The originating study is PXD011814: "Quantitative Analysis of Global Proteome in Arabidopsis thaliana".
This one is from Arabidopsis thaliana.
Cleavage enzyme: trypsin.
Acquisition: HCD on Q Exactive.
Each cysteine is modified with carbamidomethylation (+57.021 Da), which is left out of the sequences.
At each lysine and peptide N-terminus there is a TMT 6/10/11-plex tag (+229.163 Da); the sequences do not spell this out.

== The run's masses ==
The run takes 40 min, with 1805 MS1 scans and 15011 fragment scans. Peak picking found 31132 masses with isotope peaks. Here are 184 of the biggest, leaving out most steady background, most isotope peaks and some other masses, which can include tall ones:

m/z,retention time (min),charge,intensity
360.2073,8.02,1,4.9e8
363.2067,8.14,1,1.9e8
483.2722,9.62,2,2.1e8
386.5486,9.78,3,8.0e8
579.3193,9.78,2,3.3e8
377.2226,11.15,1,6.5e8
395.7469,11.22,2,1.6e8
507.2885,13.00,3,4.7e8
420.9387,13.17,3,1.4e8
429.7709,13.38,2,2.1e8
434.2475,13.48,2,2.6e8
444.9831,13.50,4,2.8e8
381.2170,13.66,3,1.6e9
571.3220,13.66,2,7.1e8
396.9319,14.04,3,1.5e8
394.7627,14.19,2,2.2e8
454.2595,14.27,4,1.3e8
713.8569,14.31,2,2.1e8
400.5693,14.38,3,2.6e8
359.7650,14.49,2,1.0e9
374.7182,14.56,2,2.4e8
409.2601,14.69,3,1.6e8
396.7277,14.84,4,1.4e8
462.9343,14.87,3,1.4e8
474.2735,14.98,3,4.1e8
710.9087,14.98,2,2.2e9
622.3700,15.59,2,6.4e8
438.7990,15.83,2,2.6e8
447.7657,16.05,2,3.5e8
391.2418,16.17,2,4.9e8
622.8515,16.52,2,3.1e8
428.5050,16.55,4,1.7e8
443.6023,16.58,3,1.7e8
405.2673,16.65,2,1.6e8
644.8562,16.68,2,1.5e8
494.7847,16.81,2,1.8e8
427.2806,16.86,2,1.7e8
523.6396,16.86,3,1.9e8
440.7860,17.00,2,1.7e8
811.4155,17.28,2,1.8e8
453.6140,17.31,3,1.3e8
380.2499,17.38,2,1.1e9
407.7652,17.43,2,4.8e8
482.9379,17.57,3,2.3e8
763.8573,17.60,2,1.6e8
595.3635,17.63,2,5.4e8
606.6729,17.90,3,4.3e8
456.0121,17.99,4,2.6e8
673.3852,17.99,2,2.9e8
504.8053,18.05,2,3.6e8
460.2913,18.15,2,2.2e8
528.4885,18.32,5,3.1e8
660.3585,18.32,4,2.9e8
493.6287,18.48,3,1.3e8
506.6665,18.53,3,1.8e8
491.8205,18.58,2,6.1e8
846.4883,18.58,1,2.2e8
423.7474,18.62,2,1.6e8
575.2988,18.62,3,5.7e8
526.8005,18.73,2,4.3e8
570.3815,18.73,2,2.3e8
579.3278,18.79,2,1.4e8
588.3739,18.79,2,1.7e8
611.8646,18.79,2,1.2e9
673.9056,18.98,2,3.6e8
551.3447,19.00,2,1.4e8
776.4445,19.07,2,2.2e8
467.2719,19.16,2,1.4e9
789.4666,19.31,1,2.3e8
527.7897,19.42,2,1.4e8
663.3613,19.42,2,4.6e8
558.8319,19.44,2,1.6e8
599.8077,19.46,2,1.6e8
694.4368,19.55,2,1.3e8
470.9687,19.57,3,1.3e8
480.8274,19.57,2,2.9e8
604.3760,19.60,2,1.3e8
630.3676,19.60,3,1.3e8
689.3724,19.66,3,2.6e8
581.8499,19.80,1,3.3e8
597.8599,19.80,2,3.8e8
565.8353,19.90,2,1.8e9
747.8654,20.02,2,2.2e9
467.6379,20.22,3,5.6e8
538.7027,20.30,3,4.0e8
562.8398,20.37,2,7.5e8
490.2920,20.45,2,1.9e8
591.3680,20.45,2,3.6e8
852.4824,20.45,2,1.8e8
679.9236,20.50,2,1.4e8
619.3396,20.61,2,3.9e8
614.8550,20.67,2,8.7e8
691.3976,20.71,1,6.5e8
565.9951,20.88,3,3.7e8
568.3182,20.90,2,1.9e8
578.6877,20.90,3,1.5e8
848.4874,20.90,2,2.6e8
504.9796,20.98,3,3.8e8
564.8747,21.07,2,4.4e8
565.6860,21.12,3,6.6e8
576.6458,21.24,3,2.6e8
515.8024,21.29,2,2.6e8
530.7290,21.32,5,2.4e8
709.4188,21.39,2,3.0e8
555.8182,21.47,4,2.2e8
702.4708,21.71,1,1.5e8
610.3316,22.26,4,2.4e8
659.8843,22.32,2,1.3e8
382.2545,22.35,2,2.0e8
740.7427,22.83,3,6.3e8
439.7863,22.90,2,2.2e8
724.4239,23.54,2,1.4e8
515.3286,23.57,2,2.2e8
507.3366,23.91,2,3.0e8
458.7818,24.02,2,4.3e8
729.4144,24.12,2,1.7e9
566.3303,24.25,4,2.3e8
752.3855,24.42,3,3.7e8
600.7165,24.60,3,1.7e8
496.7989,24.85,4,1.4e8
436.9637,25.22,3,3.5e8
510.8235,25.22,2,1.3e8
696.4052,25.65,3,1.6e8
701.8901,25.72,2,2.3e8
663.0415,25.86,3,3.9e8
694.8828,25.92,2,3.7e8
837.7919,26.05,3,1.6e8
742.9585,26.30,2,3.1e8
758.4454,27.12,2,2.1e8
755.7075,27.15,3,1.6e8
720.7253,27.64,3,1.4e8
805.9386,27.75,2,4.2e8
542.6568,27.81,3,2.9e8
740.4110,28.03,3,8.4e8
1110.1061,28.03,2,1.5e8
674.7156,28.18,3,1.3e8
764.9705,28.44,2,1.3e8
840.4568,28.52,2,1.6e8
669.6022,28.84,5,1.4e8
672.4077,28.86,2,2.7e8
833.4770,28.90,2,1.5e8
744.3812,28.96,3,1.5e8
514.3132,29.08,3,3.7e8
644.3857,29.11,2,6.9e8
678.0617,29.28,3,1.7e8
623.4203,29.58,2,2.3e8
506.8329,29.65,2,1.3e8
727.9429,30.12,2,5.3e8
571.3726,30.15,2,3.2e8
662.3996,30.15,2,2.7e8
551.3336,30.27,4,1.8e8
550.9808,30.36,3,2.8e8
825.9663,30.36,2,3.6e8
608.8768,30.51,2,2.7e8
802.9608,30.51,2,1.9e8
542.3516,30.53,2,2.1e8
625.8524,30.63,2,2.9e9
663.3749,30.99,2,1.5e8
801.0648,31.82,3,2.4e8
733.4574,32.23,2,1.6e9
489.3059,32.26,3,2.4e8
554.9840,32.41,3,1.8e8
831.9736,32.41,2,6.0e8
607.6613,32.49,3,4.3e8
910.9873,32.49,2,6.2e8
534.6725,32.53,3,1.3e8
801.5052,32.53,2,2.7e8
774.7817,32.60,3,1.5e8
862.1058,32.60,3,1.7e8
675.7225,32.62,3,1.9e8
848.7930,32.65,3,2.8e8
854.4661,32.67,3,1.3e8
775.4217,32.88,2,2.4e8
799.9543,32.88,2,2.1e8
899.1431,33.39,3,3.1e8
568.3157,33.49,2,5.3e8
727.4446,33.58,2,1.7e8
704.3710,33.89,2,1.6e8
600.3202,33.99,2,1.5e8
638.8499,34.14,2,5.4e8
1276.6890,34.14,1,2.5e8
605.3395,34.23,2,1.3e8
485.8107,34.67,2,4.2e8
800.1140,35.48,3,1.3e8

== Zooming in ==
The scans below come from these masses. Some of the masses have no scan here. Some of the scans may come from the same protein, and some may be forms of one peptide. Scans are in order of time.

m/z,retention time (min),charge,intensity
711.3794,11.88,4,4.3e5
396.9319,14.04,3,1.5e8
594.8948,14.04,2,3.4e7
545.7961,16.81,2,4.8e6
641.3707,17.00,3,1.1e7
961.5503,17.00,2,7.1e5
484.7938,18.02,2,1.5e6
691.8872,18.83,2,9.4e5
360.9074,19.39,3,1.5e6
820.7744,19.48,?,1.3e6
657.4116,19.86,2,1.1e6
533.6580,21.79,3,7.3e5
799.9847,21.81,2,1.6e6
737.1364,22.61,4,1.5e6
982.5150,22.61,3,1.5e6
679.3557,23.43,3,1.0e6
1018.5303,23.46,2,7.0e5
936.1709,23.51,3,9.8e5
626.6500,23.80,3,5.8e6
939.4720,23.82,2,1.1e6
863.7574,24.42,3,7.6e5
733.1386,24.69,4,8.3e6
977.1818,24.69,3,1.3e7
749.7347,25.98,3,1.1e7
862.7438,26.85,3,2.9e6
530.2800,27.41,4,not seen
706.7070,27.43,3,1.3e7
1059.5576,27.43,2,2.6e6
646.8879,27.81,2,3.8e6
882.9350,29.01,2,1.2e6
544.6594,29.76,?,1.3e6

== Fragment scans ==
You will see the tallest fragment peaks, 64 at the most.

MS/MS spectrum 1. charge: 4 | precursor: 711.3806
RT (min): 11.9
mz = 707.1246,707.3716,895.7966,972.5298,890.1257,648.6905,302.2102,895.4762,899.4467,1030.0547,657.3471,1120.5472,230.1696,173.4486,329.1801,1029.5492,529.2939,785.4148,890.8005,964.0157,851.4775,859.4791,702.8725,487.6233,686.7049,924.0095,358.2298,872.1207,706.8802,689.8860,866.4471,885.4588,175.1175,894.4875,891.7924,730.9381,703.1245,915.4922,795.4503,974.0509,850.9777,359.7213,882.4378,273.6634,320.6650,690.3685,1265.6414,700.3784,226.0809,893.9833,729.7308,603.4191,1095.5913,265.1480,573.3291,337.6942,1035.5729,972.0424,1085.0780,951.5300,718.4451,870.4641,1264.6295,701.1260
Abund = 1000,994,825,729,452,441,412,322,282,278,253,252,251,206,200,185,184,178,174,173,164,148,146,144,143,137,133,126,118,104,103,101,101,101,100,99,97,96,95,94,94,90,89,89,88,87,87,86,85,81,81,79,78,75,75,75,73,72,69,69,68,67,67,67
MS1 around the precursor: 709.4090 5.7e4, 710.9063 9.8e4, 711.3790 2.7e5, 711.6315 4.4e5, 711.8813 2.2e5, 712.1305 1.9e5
Candidate sequences:
* QGNQQNPEQEKQQEDAKR: high, 99%
Protein: Double-stranded DNA-binding family protein (PDCD5, F4I354)
Assignments: y1 (175.1175), intact tag (230.1696), y3 2+ (302.2102), b1 (358.2298), y4 2+ (359.7213), y8 3+ (487.6233), b3 (529.2939), y10 3+ (573.3291), y3 (603.4191), y12 3+ (648.6905), b4 (657.3471), y13 3+ (686.7049), precursor-H2O 4+ (706.8802), precursor-NH3 4+ (707.1246), precursor-NH3 4+ M+1 (707.3716), y4 (718.4451), y8 2+ (730.9381), b5 (785.4148), y9 2+ (795.4503), y10-NH3 2+ (850.9777), y10-NH3 2+ M+1 (851.4775), y10 2+ (859.4791), b11 2+ (870.4641), b6-NH3 (882.4378), b17 3+ (890.1257), b6 (899.4467), y11-NH3 2+ (915.4922), y11 2+ (924.0095), y12-NH3 2+ (964.0157), y12 2+ (972.5298), y13 2+ (1029.5492), y13 2+ M+1 (1030.0547), y14-NH3 2+ (1085.0780), b15 2+ (1120.5472)

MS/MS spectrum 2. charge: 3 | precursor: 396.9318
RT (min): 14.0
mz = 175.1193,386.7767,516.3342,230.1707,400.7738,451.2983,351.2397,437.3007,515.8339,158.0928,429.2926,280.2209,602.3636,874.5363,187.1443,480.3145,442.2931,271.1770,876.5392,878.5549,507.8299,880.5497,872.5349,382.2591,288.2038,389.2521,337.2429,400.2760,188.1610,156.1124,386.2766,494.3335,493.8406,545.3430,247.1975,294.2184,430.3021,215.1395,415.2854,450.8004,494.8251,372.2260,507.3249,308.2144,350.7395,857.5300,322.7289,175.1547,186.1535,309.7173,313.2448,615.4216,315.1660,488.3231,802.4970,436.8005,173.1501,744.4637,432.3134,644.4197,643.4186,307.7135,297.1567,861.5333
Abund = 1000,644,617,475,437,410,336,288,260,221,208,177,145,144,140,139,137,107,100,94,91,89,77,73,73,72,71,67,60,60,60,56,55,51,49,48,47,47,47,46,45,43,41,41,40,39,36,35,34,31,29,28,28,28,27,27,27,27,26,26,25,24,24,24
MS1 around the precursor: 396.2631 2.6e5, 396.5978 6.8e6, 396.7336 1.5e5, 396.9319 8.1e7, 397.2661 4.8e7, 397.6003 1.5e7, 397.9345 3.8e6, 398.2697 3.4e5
Candidate sequences:
* KGGVTLR: high, 99%
Protein: Transmembrane protein (AN1_LOCUS21006, A0A654FXJ4)
Assignments: y1-NH3 (158.0928), y1 (175.1193), TL-CO internal (187.1443), TL internal (215.1395), intact tag (230.1707), y2-NH3 (271.1770), y2 (288.2038), b1 2+ (294.2184), GGVT internal (315.1660), b2 2+ (322.7289), b3 2+ (351.2397), y3-NH3 (372.2260), y3 (389.2521), b4 2+ (400.7738), b5-H2O 2+ (442.2931), b5 2+ (451.2983), y4 (488.3231), y5 (545.3430), y6 (602.3636)

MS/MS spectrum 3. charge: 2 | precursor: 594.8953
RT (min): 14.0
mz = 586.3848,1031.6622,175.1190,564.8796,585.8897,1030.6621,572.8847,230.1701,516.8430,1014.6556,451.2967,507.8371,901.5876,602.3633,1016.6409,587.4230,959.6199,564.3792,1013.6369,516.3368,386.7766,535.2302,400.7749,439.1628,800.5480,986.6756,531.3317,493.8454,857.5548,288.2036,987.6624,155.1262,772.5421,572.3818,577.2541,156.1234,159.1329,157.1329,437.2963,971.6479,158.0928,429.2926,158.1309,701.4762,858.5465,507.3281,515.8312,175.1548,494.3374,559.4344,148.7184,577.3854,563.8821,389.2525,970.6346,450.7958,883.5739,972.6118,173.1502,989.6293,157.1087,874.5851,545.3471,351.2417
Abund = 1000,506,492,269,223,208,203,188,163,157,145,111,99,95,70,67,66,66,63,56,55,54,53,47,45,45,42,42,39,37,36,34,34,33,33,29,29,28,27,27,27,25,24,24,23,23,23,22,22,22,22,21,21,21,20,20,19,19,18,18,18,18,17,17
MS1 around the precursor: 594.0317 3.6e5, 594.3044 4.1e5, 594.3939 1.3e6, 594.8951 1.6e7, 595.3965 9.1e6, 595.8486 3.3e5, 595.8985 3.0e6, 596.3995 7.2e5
Same neutral mass as scan 2, at another charge and at about the same time. The peaks in common include that scan's b4 2+, b5 2+, y1, y2, y3, y5 and y6.
Candidate sequences:
* KGGVTLR: high, 99%
Protein: Transmembrane protein (AN1_LOCUS21006, A0A654FXJ4)
Assignments: y1-H2O (157.1087), y1-NH3 (158.0928), y1 (175.1190), intact tag (230.1701), y2 (288.2036), y3 (389.2525), b4 2+ (400.7749), b5 2+ (451.2967), b6 2+ (507.8371), y5 (545.3471), a1 (559.4344), precursor-H2O 2+ (585.8897), precursor-NH3 2+ (586.3848), b1 (587.4230), y6 (602.3633), b3 (701.4762), a4 (772.5421), b4 (800.5480), b5-H2O (883.5739), b5 (901.5876), a6 (986.6756), b6 (1014.6556)

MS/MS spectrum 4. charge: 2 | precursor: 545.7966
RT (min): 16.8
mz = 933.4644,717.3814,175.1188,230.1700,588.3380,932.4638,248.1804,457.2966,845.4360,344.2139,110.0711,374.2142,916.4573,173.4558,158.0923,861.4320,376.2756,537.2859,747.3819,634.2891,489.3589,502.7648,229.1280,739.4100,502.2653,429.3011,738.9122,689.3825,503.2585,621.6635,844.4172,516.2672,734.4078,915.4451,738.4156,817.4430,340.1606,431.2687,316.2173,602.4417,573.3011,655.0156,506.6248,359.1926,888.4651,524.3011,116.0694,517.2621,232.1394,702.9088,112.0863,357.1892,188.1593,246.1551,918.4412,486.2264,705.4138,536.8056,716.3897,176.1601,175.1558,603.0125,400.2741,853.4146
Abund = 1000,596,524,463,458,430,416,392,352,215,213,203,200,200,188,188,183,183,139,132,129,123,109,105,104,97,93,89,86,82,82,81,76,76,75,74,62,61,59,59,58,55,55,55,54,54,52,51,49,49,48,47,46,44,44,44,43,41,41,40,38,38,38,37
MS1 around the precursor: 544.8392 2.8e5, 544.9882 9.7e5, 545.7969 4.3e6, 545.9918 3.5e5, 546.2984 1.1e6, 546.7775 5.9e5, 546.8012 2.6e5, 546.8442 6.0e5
Candidate sequences:
* NLMEQAR: high, 99%
Protein: hypothetical protein (AT9943_LOCUS3624, A0A7G2DZW6)
Assignments: imm(R-NH3) (112.0863), y1-NH3 (158.0923), y1 (175.1188), y2-NH3 (229.1280), intact tag (230.1700), y2 (246.1551), a1 (316.2173), b1 (344.2139), y3-NH3 (357.1892), y3 (374.2142), a2 (429.3011), b2 (457.2966), y4-NH3 (486.2264), y4 (503.2585), precursor-NH3 2+ (537.2859), b3 (588.3380), y5 (634.2891), a4 (689.3825), b4 (717.3814), y6 (747.3819), a5 (817.4430), b5 (845.4360)

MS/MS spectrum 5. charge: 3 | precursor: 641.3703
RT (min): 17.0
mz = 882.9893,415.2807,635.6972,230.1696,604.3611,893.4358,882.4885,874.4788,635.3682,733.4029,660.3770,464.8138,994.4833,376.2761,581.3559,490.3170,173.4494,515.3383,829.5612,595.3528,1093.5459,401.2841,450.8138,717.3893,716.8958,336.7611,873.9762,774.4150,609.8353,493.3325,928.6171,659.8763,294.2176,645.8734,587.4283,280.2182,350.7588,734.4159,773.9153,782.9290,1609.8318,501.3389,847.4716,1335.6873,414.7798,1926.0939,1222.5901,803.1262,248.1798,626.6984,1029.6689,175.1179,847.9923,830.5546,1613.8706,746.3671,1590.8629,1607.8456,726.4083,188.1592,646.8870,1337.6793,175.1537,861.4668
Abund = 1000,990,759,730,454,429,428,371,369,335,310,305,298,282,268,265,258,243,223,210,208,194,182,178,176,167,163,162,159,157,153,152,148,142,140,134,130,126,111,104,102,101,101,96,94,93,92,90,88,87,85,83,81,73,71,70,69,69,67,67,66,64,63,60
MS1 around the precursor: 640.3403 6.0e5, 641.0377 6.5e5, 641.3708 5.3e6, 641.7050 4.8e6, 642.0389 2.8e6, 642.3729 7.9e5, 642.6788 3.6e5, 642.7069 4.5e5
Candidate sequences:
* KIEVTCENNK: high, 99%
Protein: Clathrin light chain 2 (CLC2, O04209)
Assignments: intact tag (230.1696), b1 2+ (294.2176), b2 2+ (350.7588), y1 (376.2761), b3 2+ (415.2807), b4 2+ (464.8138), y2 (490.3170), b5 2+ (515.3383), b1 (587.4283), b6 2+ (595.3528), y3 (604.3611), precursor-H2O 3+ (635.3682), precursor-NH3 3+ (635.6972), b7 2+ (659.8763), b8 2+ (716.8958), y4 (733.4029), b9 2+ (773.9153), b9 2+ M+1 (774.4150), b3 (829.5612), y5 (893.4358), b4 (928.6171), y6 (994.4833), b5 (1029.6689), y7 (1093.5459), y8 (1222.5901), y9 (1335.6873)

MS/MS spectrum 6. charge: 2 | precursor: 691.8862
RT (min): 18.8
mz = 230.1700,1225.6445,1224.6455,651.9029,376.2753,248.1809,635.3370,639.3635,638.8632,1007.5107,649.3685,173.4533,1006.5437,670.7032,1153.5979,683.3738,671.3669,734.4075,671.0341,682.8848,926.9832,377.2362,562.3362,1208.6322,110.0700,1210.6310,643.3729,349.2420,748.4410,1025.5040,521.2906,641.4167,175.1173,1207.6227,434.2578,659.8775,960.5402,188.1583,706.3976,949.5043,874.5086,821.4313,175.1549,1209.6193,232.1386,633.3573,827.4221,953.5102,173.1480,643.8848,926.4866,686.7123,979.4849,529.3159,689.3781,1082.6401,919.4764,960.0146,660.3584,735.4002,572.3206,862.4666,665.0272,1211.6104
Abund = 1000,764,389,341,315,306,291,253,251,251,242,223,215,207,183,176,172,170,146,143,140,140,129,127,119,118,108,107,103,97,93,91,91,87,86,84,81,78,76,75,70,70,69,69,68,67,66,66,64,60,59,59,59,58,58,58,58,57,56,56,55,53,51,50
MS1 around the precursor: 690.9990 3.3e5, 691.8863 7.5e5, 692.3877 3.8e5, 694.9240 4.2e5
Candidate sequences:
* FGSNVSGEK: high, 99%
Protein: hypothetical protein (AT9943_LOCUS3624, A0A7G2DZW6)
Assignments: intact tag (230.1700), a1 (349.2420), y1 (376.2753), b1 (377.2362), b2 (434.2578), b3 (521.2906), y3 (562.3362), b4 (635.3370), y4 (649.3685), precursor-H2O 2+ (682.8848), precursor-NH3 2+ (683.3738), b5 (734.4075), y5 (748.4410), b6 (821.4313), y6 (862.4666), y7 (949.5043), y8 (1006.5437), b8 (1007.5107)

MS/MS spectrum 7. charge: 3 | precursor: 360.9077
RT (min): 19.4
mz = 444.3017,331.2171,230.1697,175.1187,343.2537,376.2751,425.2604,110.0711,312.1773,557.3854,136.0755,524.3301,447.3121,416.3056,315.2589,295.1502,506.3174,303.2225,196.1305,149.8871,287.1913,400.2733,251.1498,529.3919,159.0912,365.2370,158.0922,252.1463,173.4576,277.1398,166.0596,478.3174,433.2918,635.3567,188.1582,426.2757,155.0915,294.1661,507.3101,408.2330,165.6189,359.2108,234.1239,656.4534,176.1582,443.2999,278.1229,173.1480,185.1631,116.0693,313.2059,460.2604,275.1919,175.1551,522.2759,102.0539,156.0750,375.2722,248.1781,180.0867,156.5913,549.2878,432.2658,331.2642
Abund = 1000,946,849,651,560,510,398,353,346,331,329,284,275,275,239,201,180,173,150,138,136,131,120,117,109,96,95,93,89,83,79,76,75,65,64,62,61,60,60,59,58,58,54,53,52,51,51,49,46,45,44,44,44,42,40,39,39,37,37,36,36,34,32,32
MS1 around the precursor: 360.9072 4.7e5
Candidate sequences:
* TLIVIHR: high, 99%
Protein: Putative clathrin assembly protein At5g35200 (At5g35200, Q9LHS0) (or a close relative)
Assignments: imm(H) (110.0711), y2 2+ (156.5913), y1-NH3 (158.0922), y1 (175.1187), intact tag (230.1697), IH internal (251.1498), y2-H2O (294.1661), y2-NH3 (295.1502), a1 (303.2225), y2 (312.1773), b1 (331.2171), y3-NH3 (408.2330), a2 (416.3056), y3 (425.2604), b2 (444.3017), y4-H2O (506.3174), y4 (524.3301), a3 (529.3919), b3 (557.3854), b4 (656.4534)

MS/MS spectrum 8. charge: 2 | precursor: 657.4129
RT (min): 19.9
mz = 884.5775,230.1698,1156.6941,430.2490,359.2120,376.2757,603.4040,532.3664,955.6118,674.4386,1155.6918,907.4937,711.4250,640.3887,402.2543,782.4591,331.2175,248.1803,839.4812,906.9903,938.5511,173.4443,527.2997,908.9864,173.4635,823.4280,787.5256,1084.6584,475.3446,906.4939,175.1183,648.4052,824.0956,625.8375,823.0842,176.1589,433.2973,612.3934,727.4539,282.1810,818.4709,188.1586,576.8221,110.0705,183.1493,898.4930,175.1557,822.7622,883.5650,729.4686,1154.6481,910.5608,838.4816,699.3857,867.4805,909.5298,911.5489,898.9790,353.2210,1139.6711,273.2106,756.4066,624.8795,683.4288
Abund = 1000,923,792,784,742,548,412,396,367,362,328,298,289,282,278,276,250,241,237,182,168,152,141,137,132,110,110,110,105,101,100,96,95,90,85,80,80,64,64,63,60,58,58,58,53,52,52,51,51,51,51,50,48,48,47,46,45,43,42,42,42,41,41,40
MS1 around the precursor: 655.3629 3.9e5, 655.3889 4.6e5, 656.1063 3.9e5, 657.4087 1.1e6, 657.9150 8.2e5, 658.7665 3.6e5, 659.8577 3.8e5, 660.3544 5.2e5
Candidate sequences:
* EAPLAAGVK: high, 99%
Protein: Putative clathrin assembly protein At5g35200 (At5g35200, Q9LHS0)
Assignments: intact tag (230.1698), APL internal (282.1810), a1 (331.2175), APLA internal (353.2210), b1 (359.2120), y1 (376.2757), a2 (402.2543), b2 (430.2490), y2 (475.3446), b3 (527.2997), y3 (532.3664), y4 (603.4040), a4 (612.3934), b4 (640.3887), precursor-H2O 2+ (648.4052), y5 (674.4386), a5 (683.4288), b5 (711.4250), b6 (782.4591), y6 (787.5256), b7 (839.4812), y7 (884.5775), a8 (910.5608), b8 (938.5511), y8 (955.6118)

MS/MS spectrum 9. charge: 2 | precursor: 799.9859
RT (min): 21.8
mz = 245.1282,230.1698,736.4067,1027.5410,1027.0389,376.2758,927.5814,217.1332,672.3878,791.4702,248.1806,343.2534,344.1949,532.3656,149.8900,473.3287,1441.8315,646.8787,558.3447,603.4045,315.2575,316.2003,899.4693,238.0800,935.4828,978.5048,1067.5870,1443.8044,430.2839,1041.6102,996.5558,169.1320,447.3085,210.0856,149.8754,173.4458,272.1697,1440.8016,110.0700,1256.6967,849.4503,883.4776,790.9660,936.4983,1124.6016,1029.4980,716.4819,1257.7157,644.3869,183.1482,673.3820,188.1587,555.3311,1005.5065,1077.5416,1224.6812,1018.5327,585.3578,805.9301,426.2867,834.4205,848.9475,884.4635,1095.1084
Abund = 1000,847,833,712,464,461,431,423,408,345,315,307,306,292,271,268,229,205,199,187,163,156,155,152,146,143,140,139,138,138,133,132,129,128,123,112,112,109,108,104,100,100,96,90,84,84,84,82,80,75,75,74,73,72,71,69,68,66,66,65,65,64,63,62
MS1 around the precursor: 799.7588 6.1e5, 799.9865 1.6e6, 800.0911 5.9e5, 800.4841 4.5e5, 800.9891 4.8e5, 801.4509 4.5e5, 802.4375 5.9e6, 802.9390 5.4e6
Candidate sequences:
* LSQNPNLAGVK: high, 99%
Protein: 4-hydroxy-tetrahydrodipicolinate synthase 2, chloroplastic (DHDPS2, Q9FVC8)
Assignments: intact tag (230.1698), a1 (315.2575), b1 (343.2534), y1 (376.2758), b2 (430.2839), y3 (532.3656), b3 (558.3447), y4 (603.4045), a4 (644.3869), b4 (672.3878), y5 (716.4819), precursor-H2O 2+ (790.9660), precursor-NH3 2+ (791.4702), b6 (883.4776), y7 (927.5814), b7 (996.5558), y8 (1041.6102), b8 (1067.5870), y10 (1256.6967)

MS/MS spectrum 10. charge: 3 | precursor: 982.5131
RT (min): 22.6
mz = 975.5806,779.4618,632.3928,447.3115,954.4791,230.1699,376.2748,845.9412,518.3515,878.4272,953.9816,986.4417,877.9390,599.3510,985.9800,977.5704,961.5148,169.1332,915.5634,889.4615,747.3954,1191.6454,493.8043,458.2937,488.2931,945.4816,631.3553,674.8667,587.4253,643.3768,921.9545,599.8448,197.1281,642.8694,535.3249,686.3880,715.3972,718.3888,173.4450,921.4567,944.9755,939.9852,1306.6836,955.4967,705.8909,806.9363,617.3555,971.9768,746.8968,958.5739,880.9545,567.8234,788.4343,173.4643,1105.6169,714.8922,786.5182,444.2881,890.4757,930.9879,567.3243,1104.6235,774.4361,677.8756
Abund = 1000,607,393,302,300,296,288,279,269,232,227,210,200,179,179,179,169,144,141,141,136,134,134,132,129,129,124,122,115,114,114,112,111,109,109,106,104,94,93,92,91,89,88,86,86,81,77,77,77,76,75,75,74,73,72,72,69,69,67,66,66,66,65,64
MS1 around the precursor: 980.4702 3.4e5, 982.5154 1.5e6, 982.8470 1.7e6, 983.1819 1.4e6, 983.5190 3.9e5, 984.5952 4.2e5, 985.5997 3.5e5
Candidate sequences:
* KAQEAM[Oxidation]QSSGFDSEPVFNAAK: high, 99%
Protein: Calcium sensing receptor, chloroplastic (CAS, Q9FN48)
Assignments: PV-CO internal (169.1332), PV internal (197.1281), intact tag (230.1699), y1 (376.2748), y2 (447.3115), y7 2+ (488.2931), b5 2+ (493.8043), y3 (518.3515), b6 2+ (567.3243), b6 2+ M+1 (567.8234), b1 (587.4253), b7 2+ (631.3553), y4 (632.3928), b8 2+ (674.8667), b9 2+ (718.3888), b10 2+ (746.8968), b10 2+ M+1 (747.3954), y5 (779.4618), b3 (786.5182), b12 2+ (877.9390), b4 (915.5634), b13 2+ (921.4567), b13 2+ M+1 (921.9545), y7 (975.5806), b14 2+ (985.9800), y8 (1104.6235), y9 (1191.6454), y10 (1306.6836)

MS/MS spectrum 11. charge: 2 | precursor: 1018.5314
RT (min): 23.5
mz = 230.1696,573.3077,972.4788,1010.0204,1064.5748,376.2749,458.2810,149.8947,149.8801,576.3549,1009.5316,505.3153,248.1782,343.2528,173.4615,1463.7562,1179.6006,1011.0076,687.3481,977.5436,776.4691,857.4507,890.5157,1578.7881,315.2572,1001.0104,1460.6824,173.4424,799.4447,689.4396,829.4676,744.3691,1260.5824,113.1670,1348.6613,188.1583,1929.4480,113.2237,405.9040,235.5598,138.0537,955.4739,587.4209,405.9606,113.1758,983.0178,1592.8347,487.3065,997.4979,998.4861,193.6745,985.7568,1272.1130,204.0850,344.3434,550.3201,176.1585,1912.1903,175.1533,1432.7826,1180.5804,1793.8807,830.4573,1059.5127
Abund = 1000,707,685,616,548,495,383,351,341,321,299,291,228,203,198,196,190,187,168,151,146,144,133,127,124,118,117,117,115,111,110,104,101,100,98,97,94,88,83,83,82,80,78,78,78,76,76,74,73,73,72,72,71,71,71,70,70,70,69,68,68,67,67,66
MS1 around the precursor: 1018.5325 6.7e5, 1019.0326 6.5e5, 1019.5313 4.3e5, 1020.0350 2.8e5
Candidate sequences:
* LDDNGLDSSNSLAEK: high, 99%
Protein: Serine carboxypeptidase-like 51 (SCPL51, Q67Y83)
Assignments: intact tag (230.1696), a1 (315.2572), b1 (343.2528), y1 (376.2749), b2 (458.2810), y2-H2O (487.3065), y2 (505.3153), b3 (573.3077), y3 (576.3549), b4 (687.3481), y4 (689.4396), b5 (744.3691), y5 (776.4691), b6 (857.4507), y6 (890.5157), b7 (972.4788), y7 (977.5436), precursor-H2O 2+ (1009.5316), precursor-NH3 2+ (1010.0204), b8 (1059.5127), y8 (1064.5748), y9 (1179.6006), b10 (1260.5824), b12 (1460.6824), y12 (1463.7562), y13 (1578.7881)

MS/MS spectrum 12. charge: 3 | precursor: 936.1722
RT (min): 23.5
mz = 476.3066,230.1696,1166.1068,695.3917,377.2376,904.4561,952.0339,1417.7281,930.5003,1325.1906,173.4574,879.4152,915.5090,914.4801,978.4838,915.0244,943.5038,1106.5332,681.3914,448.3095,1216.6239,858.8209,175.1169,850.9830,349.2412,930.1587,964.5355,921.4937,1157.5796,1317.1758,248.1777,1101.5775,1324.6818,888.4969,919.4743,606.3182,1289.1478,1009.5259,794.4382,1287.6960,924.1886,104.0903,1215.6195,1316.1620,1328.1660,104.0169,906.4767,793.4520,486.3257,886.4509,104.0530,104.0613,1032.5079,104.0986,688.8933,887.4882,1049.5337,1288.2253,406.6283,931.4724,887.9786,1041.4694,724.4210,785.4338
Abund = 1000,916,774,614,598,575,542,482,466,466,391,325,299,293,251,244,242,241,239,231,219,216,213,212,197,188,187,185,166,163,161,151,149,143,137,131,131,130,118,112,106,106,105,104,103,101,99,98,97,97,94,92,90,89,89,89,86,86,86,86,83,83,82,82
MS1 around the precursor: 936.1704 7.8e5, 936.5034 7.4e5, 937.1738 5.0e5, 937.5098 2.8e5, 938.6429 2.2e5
Candidate sequences:
* FVPSEDQKPTIQVGSETVSGSR: high, 99%
Protein: Uncharacterized protein F24B22.250 (F24B22.250, Q9M377)
Assignments: y1 (175.1169), intact tag (230.1696), a1 (349.2412), b1 (377.2376), a2 (448.3095), b2 (476.3066), QK internal (486.3257), y6 (606.3182), b8 2+ (695.3917), b10-H2O 2+ (785.4338), b10 2+ (794.4382), b11 2+ (850.9830), y9 (879.4152), b6-H2O (886.4509), b6 (904.4561), PSEDQK internal (914.4801), b12 2+ (915.0244), precursor-H2O 3+ (930.1587), precursor-NH3 3+ (930.5003), y16-NH3 2+ (943.5038), y16 2+ (952.0339), b13 2+ (964.5355), y10 (978.4838), y17 2+ (1009.5259), b7 (1032.5079), y11 (1106.5332), y20-NH3 2+ (1157.5796), y20 2+ (1166.1068), y21 2+ (1215.6195), y14 (1417.7281)

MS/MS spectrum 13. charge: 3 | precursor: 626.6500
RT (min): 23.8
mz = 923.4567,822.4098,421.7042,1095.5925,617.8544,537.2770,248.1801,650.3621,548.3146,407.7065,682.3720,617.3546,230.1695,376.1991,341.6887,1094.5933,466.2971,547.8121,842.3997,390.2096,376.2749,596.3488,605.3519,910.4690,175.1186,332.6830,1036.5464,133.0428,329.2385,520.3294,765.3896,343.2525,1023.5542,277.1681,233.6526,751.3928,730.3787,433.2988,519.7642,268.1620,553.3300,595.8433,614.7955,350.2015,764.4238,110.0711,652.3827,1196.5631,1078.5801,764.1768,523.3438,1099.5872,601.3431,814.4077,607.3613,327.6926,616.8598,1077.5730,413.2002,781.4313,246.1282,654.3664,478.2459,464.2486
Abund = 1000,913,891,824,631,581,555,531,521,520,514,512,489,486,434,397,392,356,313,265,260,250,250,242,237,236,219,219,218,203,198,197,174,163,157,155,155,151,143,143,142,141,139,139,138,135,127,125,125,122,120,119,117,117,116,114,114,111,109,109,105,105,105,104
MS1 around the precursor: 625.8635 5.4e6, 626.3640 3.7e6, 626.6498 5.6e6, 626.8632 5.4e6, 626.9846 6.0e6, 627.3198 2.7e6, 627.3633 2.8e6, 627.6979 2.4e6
Candidate sequences:
* VHSECLTGDIFGSAR: high, 99%
Protein: Bifunctional riboflavin biosynthesis protein RIBA 1, chloroplastic (RIBA1, P47924) (or a close relative)
Assignments: imm(H) (110.0711), imm(C(cam)) (133.0428), y1 (175.1186), intact tag (230.1695), b2 2+ (233.6526), b3-H2O 2+ (268.1620), b3 2+ (277.1681), b1 (329.2385), b4-H2O 2+ (332.6830), b4 2+ (341.6887), y4 (390.2096), b5 2+ (421.7042), b2 (466.2971), b6 2+ (478.2459), b7-H2O 2+ (519.7642), y5 (537.2770), b3 (553.3300), b9 2+ (614.7955), y6 (650.3621), b4 (682.3720), y7 (765.3896), a5 (814.4077), y8 (822.4098), b5 (842.3997), y9 (923.4567), y10 (1036.5464), y11 (1196.5631)

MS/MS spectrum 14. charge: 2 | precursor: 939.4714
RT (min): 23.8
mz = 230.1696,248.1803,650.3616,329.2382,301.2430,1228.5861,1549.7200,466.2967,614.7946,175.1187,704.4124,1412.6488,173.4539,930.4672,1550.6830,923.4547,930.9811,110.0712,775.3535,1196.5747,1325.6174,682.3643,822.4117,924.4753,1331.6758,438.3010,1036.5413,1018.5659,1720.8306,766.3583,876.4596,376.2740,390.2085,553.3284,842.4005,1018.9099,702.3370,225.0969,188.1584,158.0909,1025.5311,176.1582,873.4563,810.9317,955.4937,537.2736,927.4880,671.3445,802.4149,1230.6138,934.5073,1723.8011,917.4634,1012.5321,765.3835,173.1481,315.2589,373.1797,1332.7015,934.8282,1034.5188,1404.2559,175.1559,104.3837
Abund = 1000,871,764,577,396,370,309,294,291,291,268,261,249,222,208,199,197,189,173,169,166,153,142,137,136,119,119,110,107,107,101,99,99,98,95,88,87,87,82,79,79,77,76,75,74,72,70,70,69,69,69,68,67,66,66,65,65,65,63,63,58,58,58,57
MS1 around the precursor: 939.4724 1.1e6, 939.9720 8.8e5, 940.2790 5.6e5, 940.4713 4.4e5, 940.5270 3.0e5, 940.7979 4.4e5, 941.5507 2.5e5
The same neutral mass as scan 13, at another charge and at about the same time. Recurring here: that scan's y4, y5, y6, y7, y8, y9, y10 and y11.
Candidate sequences:
* VHSECLTGDIFGSAR: high, 99%
Protein: Bifunctional riboflavin biosynthesis protein RIBA 1, chloroplastic (RIBA1, P47924) (or a close relative)
Assignments: imm(H) (110.0712), y1-NH3 (158.0909), y1 (175.1187), HS internal (225.0969), intact tag (230.1696), a1 (301.2430), b1 (329.2382), y4-NH3 (373.1797), y4 (390.2085), a2 (438.3010), b2 (466.2967), y5 (537.2736), b3 (553.3284), b9 2+ (614.7946), y6 (650.3616), b10 2+ (671.3445), b4 (682.3643), y7 (765.3835), y14-H2O 2+ (766.3583), y14 2+ (775.3535), y8 (822.4117), b5 (842.4005), y9 (923.4547), a6 (927.4880), precursor-H2O 2+ (930.4672), b6 (955.4937), y10 (1036.5413), y11 (1196.5747), b9 (1228.5861), y12 (1325.6174), y13 (1412.6488), y14 (1549.7200)

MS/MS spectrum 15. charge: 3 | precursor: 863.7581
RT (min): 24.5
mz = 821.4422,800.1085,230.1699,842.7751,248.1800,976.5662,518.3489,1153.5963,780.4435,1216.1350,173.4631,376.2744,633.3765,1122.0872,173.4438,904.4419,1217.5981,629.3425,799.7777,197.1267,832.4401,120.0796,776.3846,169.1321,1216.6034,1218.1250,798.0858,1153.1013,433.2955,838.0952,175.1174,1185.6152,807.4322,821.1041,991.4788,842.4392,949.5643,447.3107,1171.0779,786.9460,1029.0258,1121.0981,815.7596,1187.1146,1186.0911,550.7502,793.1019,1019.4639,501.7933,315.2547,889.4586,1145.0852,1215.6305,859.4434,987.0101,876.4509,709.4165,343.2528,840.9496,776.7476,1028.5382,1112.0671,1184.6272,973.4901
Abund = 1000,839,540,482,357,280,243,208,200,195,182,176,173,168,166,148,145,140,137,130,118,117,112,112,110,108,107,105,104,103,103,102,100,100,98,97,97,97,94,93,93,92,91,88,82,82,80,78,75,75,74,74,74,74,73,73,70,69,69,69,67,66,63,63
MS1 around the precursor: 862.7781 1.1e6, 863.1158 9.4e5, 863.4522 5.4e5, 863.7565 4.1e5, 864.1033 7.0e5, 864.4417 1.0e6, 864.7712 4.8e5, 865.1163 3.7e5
Compared with scan 10, this peptide measures about 356.27 Da lighter. Shared peaks include that scan's y1, y2 and y3.
Candidate sequences:
* AQEAM[Oxidation]QSSGFDSEPVFN[Deamidated]AAK: high, 99%
Protein: Calcium sensing receptor, chloroplastic (CAS, Q9FN48)
Assignments: imm(F) (120.0796), intact tag (230.1699), y1 (376.2744), y2 (447.3107), y3 (518.3489), b4 (629.3425), y4 (633.3765), b5 (776.3846), y5 (780.4435), b6 (904.4419), y7 (976.5662), b7 (991.4788)

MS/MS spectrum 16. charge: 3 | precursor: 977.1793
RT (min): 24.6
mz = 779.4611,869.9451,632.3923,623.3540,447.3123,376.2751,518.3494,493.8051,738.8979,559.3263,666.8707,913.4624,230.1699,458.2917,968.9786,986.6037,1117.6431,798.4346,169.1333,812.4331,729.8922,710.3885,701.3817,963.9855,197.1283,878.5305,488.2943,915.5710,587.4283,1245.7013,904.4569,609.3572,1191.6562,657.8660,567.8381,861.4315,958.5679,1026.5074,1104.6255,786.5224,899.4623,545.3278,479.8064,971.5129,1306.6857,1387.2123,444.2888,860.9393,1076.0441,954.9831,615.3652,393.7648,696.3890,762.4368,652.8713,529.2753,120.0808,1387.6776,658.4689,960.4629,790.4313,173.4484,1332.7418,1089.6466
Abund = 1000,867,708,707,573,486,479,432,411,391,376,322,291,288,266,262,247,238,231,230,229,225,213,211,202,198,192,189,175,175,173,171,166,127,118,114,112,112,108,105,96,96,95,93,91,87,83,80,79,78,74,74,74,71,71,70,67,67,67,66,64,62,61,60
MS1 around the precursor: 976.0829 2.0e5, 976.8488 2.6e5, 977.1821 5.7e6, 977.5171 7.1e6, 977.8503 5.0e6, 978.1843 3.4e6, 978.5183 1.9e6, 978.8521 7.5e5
Against scan 10, this peptide measures about 16.00 Da lighter. Recurring here: that scan's y2, y3, y4, y5, y7 2+, y8, y9 and y10. Shifted by that mass, divided by the ion's charge: that scan's b6 2+ to 559.3263, b7 2+ to 623.3540, b8 2+ to 666.8707, b9 2+ to 710.3885, b10 2+ to 738.8979.
Candidate sequences:
* KAQEAMQSSGFDSEPVFNAAK: high, 99%
Protein: Calcium sensing receptor, chloroplastic (CAS, Q9FN48)
Assignments: imm(F) (120.0808), PV-CO internal (169.1333), PV internal (197.1283), intact tag (230.1699), y1 (376.2751), b3 2+ (393.7648), y2 (447.3123), b4 2+ (458.2917), y7 2+ (488.2943), b5 2+ (493.8051), y3 (518.3494), PVFNA internal (529.2753), b6 2+ (559.3263), b1 (587.4283), y4-NH3 (615.3652), b7 2+ (623.3540), y4 (632.3923), b8-H2O 2+ (657.8660), b2 (658.4689), b8 2+ (666.8707), b9-H2O 2+ (701.3817), b9 2+ (710.3885), b10-H2O 2+ (729.8922), b10 2+ (738.8979), y5-NH3 (762.4368), y5 (779.4611), b3 (786.5224), b11 2+ (812.4331), b12-H2O 2+ (860.9393), b12-NH3 2+ (861.4315), b12 2+ (869.9451), y6 (878.5305), b13-H2O 2+ (904.4569), b13 2+ (913.4624), b4 (915.5710), b14-H2O 2+ (968.9786), precursor-NH3 3+ (971.5129), b5 (986.6037), b15 2+ (1026.5074), b16 2+ (1076.0441), a6 (1089.6466), y8 (1104.6255), b6 (1117.6431), y9 (1191.6562), b7 (1245.7013), y10 (1306.6857), b8 (1332.7418)

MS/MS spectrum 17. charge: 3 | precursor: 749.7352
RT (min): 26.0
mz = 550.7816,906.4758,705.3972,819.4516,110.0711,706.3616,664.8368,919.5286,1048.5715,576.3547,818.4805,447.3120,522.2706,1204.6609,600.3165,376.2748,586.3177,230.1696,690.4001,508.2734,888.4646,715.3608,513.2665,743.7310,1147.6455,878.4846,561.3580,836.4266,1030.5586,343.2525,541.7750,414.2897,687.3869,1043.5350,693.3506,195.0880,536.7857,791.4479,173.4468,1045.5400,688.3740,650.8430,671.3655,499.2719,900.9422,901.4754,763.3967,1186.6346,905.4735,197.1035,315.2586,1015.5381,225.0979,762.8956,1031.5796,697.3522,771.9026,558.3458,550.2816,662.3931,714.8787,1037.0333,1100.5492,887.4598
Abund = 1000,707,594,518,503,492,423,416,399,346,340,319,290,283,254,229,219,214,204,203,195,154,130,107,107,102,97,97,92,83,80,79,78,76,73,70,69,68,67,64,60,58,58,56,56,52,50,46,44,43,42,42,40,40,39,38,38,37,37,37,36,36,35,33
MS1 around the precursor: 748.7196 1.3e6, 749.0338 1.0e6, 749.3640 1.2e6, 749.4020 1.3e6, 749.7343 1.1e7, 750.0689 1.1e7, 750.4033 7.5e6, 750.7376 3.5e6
Candidate sequences:
* LAFEESHGVETLEEAK: high, 99%
Protein: hypothetical protein (AT9943_LOCUS3624, A0A7G2DZW6)
Assignments: imm(H) (110.0711), HG internal (195.0880), SH-CO internal (197.1035), SH internal (225.0979), intact tag (230.1696), a1 (315.2586), b1 (343.2525), y1 (376.2748), b2 (414.2897), y2 (447.3120), b7-H2O 2+ (513.2665), b7 2+ (522.2706), b8-H2O 2+ (541.7750), b8 2+ (550.7816), y3-H2O (558.3458), b3 (561.3580), y3 (576.3547), b9 2+ (600.3165), b10 2+ (664.8368), y10 2+ (671.3655), y4-H2O (687.3869), y4-NH3 (688.3740), b4 (690.4001), y4 (705.3972), b11-H2O 2+ (706.3616), y11 2+ (714.8787), b11 2+ (715.3608), precursor-H2O 3+ (743.7310), b12-H2O 2+ (762.8956), b12-H2O 2+ M+1 (763.3967), b12 2+ (771.9026), a5 (791.4479), y5 (818.4805), b5 (819.4516), b13 2+ (836.4266), a6 (878.4846), b6-H2O (888.4646), b14 2+ (900.9422), b6 (906.4758), y6 (919.5286), a7 (1015.5381), y7-H2O (1030.5586), b7 (1043.5350), y7 (1048.5715), b8 (1100.5492), y8 (1147.6455), y9 (1204.6609)

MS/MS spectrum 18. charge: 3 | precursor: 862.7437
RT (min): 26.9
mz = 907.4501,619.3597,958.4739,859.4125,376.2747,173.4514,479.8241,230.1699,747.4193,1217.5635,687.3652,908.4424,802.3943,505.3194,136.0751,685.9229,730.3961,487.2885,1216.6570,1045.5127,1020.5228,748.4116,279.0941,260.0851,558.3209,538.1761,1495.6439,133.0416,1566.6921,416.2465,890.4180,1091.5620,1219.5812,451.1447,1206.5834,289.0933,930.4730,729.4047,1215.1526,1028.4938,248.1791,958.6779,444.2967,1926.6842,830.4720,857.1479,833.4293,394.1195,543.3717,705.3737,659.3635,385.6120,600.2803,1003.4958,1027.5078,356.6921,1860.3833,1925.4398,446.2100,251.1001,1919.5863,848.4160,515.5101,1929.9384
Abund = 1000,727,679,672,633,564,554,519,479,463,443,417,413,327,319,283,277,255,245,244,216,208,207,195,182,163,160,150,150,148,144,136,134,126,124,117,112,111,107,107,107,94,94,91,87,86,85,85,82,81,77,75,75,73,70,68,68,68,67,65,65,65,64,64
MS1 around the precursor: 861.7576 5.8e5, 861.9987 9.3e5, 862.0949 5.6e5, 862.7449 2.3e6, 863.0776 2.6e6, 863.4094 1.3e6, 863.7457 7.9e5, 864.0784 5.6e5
Candidate sequences:
* WAAEN[Deamidated]GVSGDYDALCQNEK: high, 99%
Protein: Long chain acyl-CoA synthetase 4 (LACS4, Q9T0A0)
Assignments: imm(C(cam)) (133.0416), imm(Y) (136.0751), intact tag (230.1699), SGD internal (260.0851), CQ internal (289.0933), y1 (376.2747), b1 (416.2465), GDYD internal (451.1447), b2 (487.2885), y2 (505.3194), b3 (558.3209), y3 (619.3597), b4 (687.3652), y4-H2O (729.4047), y4-NH3 (730.3961), y4 (747.4193), b5 (802.3943), b6 (859.4125), y5-NH3 (890.4180), y5 (907.4501), b7 (958.4739), y6-NH3 (1003.4958), y6 (1020.5228), b8-H2O (1027.5078), b8-NH3 (1028.4938), b8 (1045.5127), y7 (1091.5620), y8 (1206.5834), b10 (1217.5635), b12 (1495.6439), b13 (1566.6921)

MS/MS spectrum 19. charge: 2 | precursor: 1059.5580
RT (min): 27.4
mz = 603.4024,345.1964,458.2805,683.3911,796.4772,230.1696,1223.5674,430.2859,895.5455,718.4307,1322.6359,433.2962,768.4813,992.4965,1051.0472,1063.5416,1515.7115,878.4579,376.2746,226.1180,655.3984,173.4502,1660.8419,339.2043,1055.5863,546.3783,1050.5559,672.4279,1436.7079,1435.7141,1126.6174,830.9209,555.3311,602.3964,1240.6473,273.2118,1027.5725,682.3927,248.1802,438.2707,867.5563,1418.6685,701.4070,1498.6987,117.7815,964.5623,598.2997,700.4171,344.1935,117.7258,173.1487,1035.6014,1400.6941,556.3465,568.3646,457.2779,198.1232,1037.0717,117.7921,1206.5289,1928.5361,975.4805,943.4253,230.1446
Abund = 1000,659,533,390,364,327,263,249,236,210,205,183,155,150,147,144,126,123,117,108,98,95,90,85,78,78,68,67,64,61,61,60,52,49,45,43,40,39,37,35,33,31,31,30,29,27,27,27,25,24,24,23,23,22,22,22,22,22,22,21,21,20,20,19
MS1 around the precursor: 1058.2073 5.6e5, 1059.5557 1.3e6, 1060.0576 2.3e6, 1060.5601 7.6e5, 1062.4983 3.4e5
Candidate sequences:
* DLPQIVCANCN[Deamidated]GLGK: high, 99%
Protein: Transmembrane protein (AN1_LOCUS21006, A0A654FXJ4)
Assignments: PQ-CO internal (198.1232), PQ internal (226.1180), intact tag (230.1696), LPQ internal (339.2043), b1 (345.1964), y1 (376.2746), a2 (430.2859), y2 (433.2962), PQIV internal (438.2707), b2 (458.2805), y3 (546.3783), b3 (555.3311), PQIVC internal (598.2997), y4 (603.4024), a4 (655.3984), b4 (683.3911), y5-NH3 (701.4070), y5 (718.4307), a5 (768.4813), b5 (796.4772), y13 2+ (830.9209), y6 (878.4579), b6 (895.5455), y7-NH3 (975.4805), y7 (992.4965), a7 (1027.5725), precursor-H2O 2+ (1050.5559), precursor-NH3 2+ (1051.0472), b7 (1055.5863), y8 (1063.5416), b8 (1126.6174), y9-NH3 (1206.5289), y9 (1223.5674), b9 (1240.6473), y10 (1322.6359), b10 (1400.6941), y11 (1435.7141), y11 M+1 (1436.7079), b11-NH3 (1498.6987), b11 (1515.7115), y13 (1660.8419)

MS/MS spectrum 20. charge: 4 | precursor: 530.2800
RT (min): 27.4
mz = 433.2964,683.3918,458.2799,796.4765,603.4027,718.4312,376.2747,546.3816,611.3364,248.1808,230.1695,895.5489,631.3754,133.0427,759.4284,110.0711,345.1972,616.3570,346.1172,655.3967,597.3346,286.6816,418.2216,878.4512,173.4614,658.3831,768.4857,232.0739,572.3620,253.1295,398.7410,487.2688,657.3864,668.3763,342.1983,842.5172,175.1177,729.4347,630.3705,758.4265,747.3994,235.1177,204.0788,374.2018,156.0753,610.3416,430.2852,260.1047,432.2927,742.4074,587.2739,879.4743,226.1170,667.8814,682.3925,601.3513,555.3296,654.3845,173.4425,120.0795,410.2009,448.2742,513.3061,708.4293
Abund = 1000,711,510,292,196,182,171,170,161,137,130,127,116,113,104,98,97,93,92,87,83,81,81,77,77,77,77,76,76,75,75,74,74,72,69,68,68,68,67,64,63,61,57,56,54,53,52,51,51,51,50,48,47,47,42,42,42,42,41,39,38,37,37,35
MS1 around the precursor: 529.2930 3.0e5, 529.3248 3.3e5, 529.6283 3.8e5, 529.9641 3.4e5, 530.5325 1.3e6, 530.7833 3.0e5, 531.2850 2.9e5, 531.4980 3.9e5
The same neutral mass as scan 19, at another charge and at about the same time. Recurring here: scan 19's b5, b6, y1, y2, y3, y4, y5 and y6.
Candidate sequences:
* DLPQIVCANCN[Deamidated]GLGK: high, 98%
Protein: Transmembrane protein (AN1_LOCUS21006, A0A654FXJ4)
Assignments: imm(C(cam)) (133.0427), CA-CO internal (204.0788), PQ internal (226.1170), intact tag (230.1695), CA internal (232.0739), VC internal (260.1047), b1 (345.1972), CAN internal (346.1172), y1 (376.2747), a2 (430.2852), y2 (433.2964), b2 (458.2799), y3 (546.3816), b3 (555.3296), y4 (603.4027), a4 (655.3967), b4 (683.3918), y5 (718.4312), a5 (768.4857), b5 (796.4765), y6 (878.4512), b6 (895.5489)

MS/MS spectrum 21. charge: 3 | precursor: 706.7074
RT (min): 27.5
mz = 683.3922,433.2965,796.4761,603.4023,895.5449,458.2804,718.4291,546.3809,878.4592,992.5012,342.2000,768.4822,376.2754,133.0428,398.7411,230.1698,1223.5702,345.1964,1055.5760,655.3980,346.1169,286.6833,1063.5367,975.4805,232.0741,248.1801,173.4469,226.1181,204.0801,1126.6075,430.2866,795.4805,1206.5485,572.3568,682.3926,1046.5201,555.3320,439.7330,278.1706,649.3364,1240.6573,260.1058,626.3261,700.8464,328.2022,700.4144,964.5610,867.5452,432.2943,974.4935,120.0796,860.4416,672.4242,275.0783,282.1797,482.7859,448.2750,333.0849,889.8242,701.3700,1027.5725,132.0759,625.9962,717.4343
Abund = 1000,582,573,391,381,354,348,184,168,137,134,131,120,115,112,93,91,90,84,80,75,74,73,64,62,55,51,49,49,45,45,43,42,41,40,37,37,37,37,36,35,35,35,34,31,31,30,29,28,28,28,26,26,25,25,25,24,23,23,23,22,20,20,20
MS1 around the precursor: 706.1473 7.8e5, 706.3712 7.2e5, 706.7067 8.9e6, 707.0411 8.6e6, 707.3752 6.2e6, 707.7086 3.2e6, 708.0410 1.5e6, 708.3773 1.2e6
The same neutral mass as scan 19, in a different charge state and at about the same time. Shared peaks include that scan's y2, y3, y4, y5, y6, y7, y8 and y9.
Candidate sequences:
* DLPQIVCANCN[Deamidated]GLGK: high, 99%
Protein: Transmembrane protein (AN1_LOCUS21006, A0A654FXJ4)
Assignments: imm(C(cam)) (133.0428), CA-CO internal (204.0801), PQ internal (226.1181), intact tag (230.1698), CA internal (232.0741), VC internal (260.1058), NC internal (275.0783), CN[Deamidated]G internal (333.0849), b1 (345.1964), CAN internal (346.1169), y1 (376.2754), a2 (430.2866), y2 (433.2965), y6 2+ (439.7330), b2 (458.2804), y3 (546.3809), b3 (555.3320), y4 (603.4023), a4 (655.3980), b4 (683.3922), y5 (718.4291), a5 (768.4822), b5 (796.4761), a6 (867.5452), y6 (878.4592), b6 (895.5449), y7-NH3 (975.4805), y7 (992.5012), y8-NH3 (1046.5201), b7 (1055.5760), y8 (1063.5367), b8 (1126.6075), y9-NH3 (1206.5485), y9 (1223.5702), b9 (1240.6573)

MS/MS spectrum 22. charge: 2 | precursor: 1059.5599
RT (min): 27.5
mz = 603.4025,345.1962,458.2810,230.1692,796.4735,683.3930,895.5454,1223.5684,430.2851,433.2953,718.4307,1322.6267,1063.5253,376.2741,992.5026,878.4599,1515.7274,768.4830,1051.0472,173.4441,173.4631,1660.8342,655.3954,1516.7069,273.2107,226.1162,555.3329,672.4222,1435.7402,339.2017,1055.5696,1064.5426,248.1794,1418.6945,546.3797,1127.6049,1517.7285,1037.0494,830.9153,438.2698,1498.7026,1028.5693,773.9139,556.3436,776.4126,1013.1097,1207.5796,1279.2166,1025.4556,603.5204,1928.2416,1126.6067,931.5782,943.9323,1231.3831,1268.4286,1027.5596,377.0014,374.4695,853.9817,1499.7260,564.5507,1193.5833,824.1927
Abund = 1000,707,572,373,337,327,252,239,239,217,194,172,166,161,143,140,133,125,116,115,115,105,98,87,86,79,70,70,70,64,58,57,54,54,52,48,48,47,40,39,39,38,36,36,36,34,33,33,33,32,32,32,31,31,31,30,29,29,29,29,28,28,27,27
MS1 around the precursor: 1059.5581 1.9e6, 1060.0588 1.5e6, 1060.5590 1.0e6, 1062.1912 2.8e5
Same precursor as scan 19 and at about the same time. Recurring here: that scan's y6, y7, y8, y9, y10, y11, y13 and y13 2+.
Candidate sequences:
* DLPQIVCANCN[Deamidated]GLGK: high, 99%
Protein: Transmembrane protein (AN1_LOCUS21006, A0A654FXJ4)
Assignments: PQ internal (226.1162), intact tag (230.1692), LPQ internal (339.2017), b1 (345.1962), y1 (376.2741), a2 (430.2851), y2 (433.2953), PQIV internal (438.2698), b2 (458.2810), y3 (546.3797), b3 (555.3329), y4 (603.4025), a4 (655.3954), b4 (683.3930), y5 (718.4307), a5 (768.4830), b5 (796.4735), y13 2+ (830.9153), y6 (878.4599), b6 (895.5454), y7 (992.5026), precursor-NH3 2+ (1051.0472), b7 (1055.5696), y8 (1063.5253), b8 (1126.6067), y9 (1223.5684), y10 (1322.6267), y11-NH3 (1418.6945), y11 (1435.7402), b11-NH3 (1498.7026), b11 (1515.7274), y13 (1660.8342)

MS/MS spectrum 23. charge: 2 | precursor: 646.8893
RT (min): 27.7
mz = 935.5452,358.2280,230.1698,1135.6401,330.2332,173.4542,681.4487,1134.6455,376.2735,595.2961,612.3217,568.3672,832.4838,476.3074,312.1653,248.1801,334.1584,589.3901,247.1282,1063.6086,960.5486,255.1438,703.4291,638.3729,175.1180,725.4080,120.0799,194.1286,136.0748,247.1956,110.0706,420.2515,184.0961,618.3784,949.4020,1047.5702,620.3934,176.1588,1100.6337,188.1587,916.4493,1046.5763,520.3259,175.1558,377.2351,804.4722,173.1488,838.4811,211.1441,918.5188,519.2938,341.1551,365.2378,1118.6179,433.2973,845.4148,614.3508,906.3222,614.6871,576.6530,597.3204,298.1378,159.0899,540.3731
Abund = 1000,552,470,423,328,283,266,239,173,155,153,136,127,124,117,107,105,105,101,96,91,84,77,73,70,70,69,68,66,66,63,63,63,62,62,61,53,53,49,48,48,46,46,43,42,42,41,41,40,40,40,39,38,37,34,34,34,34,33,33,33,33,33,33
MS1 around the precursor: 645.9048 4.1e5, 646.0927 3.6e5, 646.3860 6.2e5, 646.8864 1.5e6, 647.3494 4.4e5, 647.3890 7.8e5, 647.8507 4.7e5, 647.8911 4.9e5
Candidate sequences:
* QPIIPWGPR: high, 99%
Protein: Protein CHLOROPLAST J-LIKE DOMAIN 1, chloroplastic (CJD1, Q93WG3)
Assignments: imm(W) (159.0899), y1 (175.1180), PI internal (211.1441), intact tag (230.1698), y2-NH3 (255.1438), y3-NH3 (312.1653), a1 (330.2332), b1 (358.2280), a3 (540.3731), b3 (568.3672), y5-NH3 (595.2961), y5 (612.3217), precursor-NH3 2+ (638.3729), b4 (681.4487), y6 (725.4080), y7 (838.4811), y8-NH3 (918.5188), y8 (935.5452), b8-H2O (1100.6337)

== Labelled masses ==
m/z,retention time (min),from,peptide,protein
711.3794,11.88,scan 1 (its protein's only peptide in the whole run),QGNQQNPEQEKQQEDAKR,PDCD5 (rests on one peptide)
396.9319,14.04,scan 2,KGGVTLR,Transmembrane protein (A0A654FXJ4)
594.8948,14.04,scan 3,KGGVTLR,Transmembrane protein (A0A654FXJ4)
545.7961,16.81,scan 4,NLMEQAR,hypothetical protein (A0A7G2DZW6)
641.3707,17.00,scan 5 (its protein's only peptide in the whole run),KIEVTCENNK,CLC2 (rests on one peptide)
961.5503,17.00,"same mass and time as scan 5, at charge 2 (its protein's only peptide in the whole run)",KIEVTCENNK,CLC2 (rests on one peptide)
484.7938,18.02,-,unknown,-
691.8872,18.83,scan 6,FGSNVSGEK,hypothetical protein (A0A7G2DZW6)
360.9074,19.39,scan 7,TLIVIHR,At5g35200 (or a close relative)
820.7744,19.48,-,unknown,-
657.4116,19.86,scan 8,EAPLAAGVK,At5g35200
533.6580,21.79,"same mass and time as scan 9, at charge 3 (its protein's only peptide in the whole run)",LSQNPNLAGVK,DHDPS2 (rests on one peptide)
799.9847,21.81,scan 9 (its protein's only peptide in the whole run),LSQNPNLAGVK,DHDPS2 (rests on one peptide)
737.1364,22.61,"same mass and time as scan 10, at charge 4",KAQEAM[Oxidation]QSSGFDSEPVFNAAK,CAS
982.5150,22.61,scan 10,KAQEAM[Oxidation]QSSGFDSEPVFNAAK,CAS
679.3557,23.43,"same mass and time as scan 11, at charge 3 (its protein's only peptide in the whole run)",LDDNGLDSSNSLAEK,SCPL51 (rests on one peptide)
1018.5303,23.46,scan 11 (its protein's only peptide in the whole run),LDDNGLDSSNSLAEK,SCPL51 (rests on one peptide)
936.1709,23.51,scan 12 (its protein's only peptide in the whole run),FVPSEDQKPTIQVGSETVSGSR,F24B22.250 (rests on one peptide)
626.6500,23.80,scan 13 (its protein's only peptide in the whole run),VHSECLTGDIFGSAR,RIBA1 (or a close relative) (rests on one peptide)
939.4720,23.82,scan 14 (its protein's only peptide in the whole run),VHSECLTGDIFGSAR,RIBA1 (or a close relative) (rests on one peptide)
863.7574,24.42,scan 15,AQEAM[Oxidation]QSSGFDSEPVFN[Deamidated]AAK,CAS
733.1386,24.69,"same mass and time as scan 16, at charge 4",KAQEAMQSSGFDSEPVFNAAK,CAS
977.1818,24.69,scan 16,KAQEAMQSSGFDSEPVFNAAK,CAS
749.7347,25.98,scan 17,LAFEESHGVETLEEAK,hypothetical protein (A0A7G2DZW6)
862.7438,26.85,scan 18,WAAEN[Deamidated]GVSGDYDALCQNEK,LACS4
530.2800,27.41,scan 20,DLPQIVCANCN[Deamidated]GLGK,Transmembrane protein (A0A654FXJ4)
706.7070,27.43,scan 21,DLPQIVCANCN[Deamidated]GLGK,Transmembrane protein (A0A654FXJ4)
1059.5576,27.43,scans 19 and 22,DLPQIVCANCN[Deamidated]GLGK,Transmembrane protein (A0A654FXJ4)
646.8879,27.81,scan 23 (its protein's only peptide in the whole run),QPIIPWGPR,CJD1 (rests on one peptide)
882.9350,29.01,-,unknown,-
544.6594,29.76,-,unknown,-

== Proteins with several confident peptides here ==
- Scans 2, 3, 19, 20, 21 and 22: 2 peptides of Transmembrane protein (AN1_LOCUS21006, A0A654FXJ4). These scans cover residues 95-101 and 108-122 of its 129 residues.
- Scans 4, 6 and 17: 3 peptides of hypothetical protein (AT9943_LOCUS3624, A0A7G2DZW6). These scans cover residues 94-102, 153-159 and 360-375 of its 893 residues.
- Scans 7 and 8: 2 peptides of Putative clathrin assembly protein At5g35200 (At5g35200, Q9LHS0). These scans cover residues 95-101 and 302-310 of its 544 residues. 1 of the peptides could also come from a close relative.
- Scans 10, 15 and 16: 2 peptides of Calcium sensing receptor, chloroplastic (CAS, Q9FN48). These scans cover residues 134-154 of its 387 residues.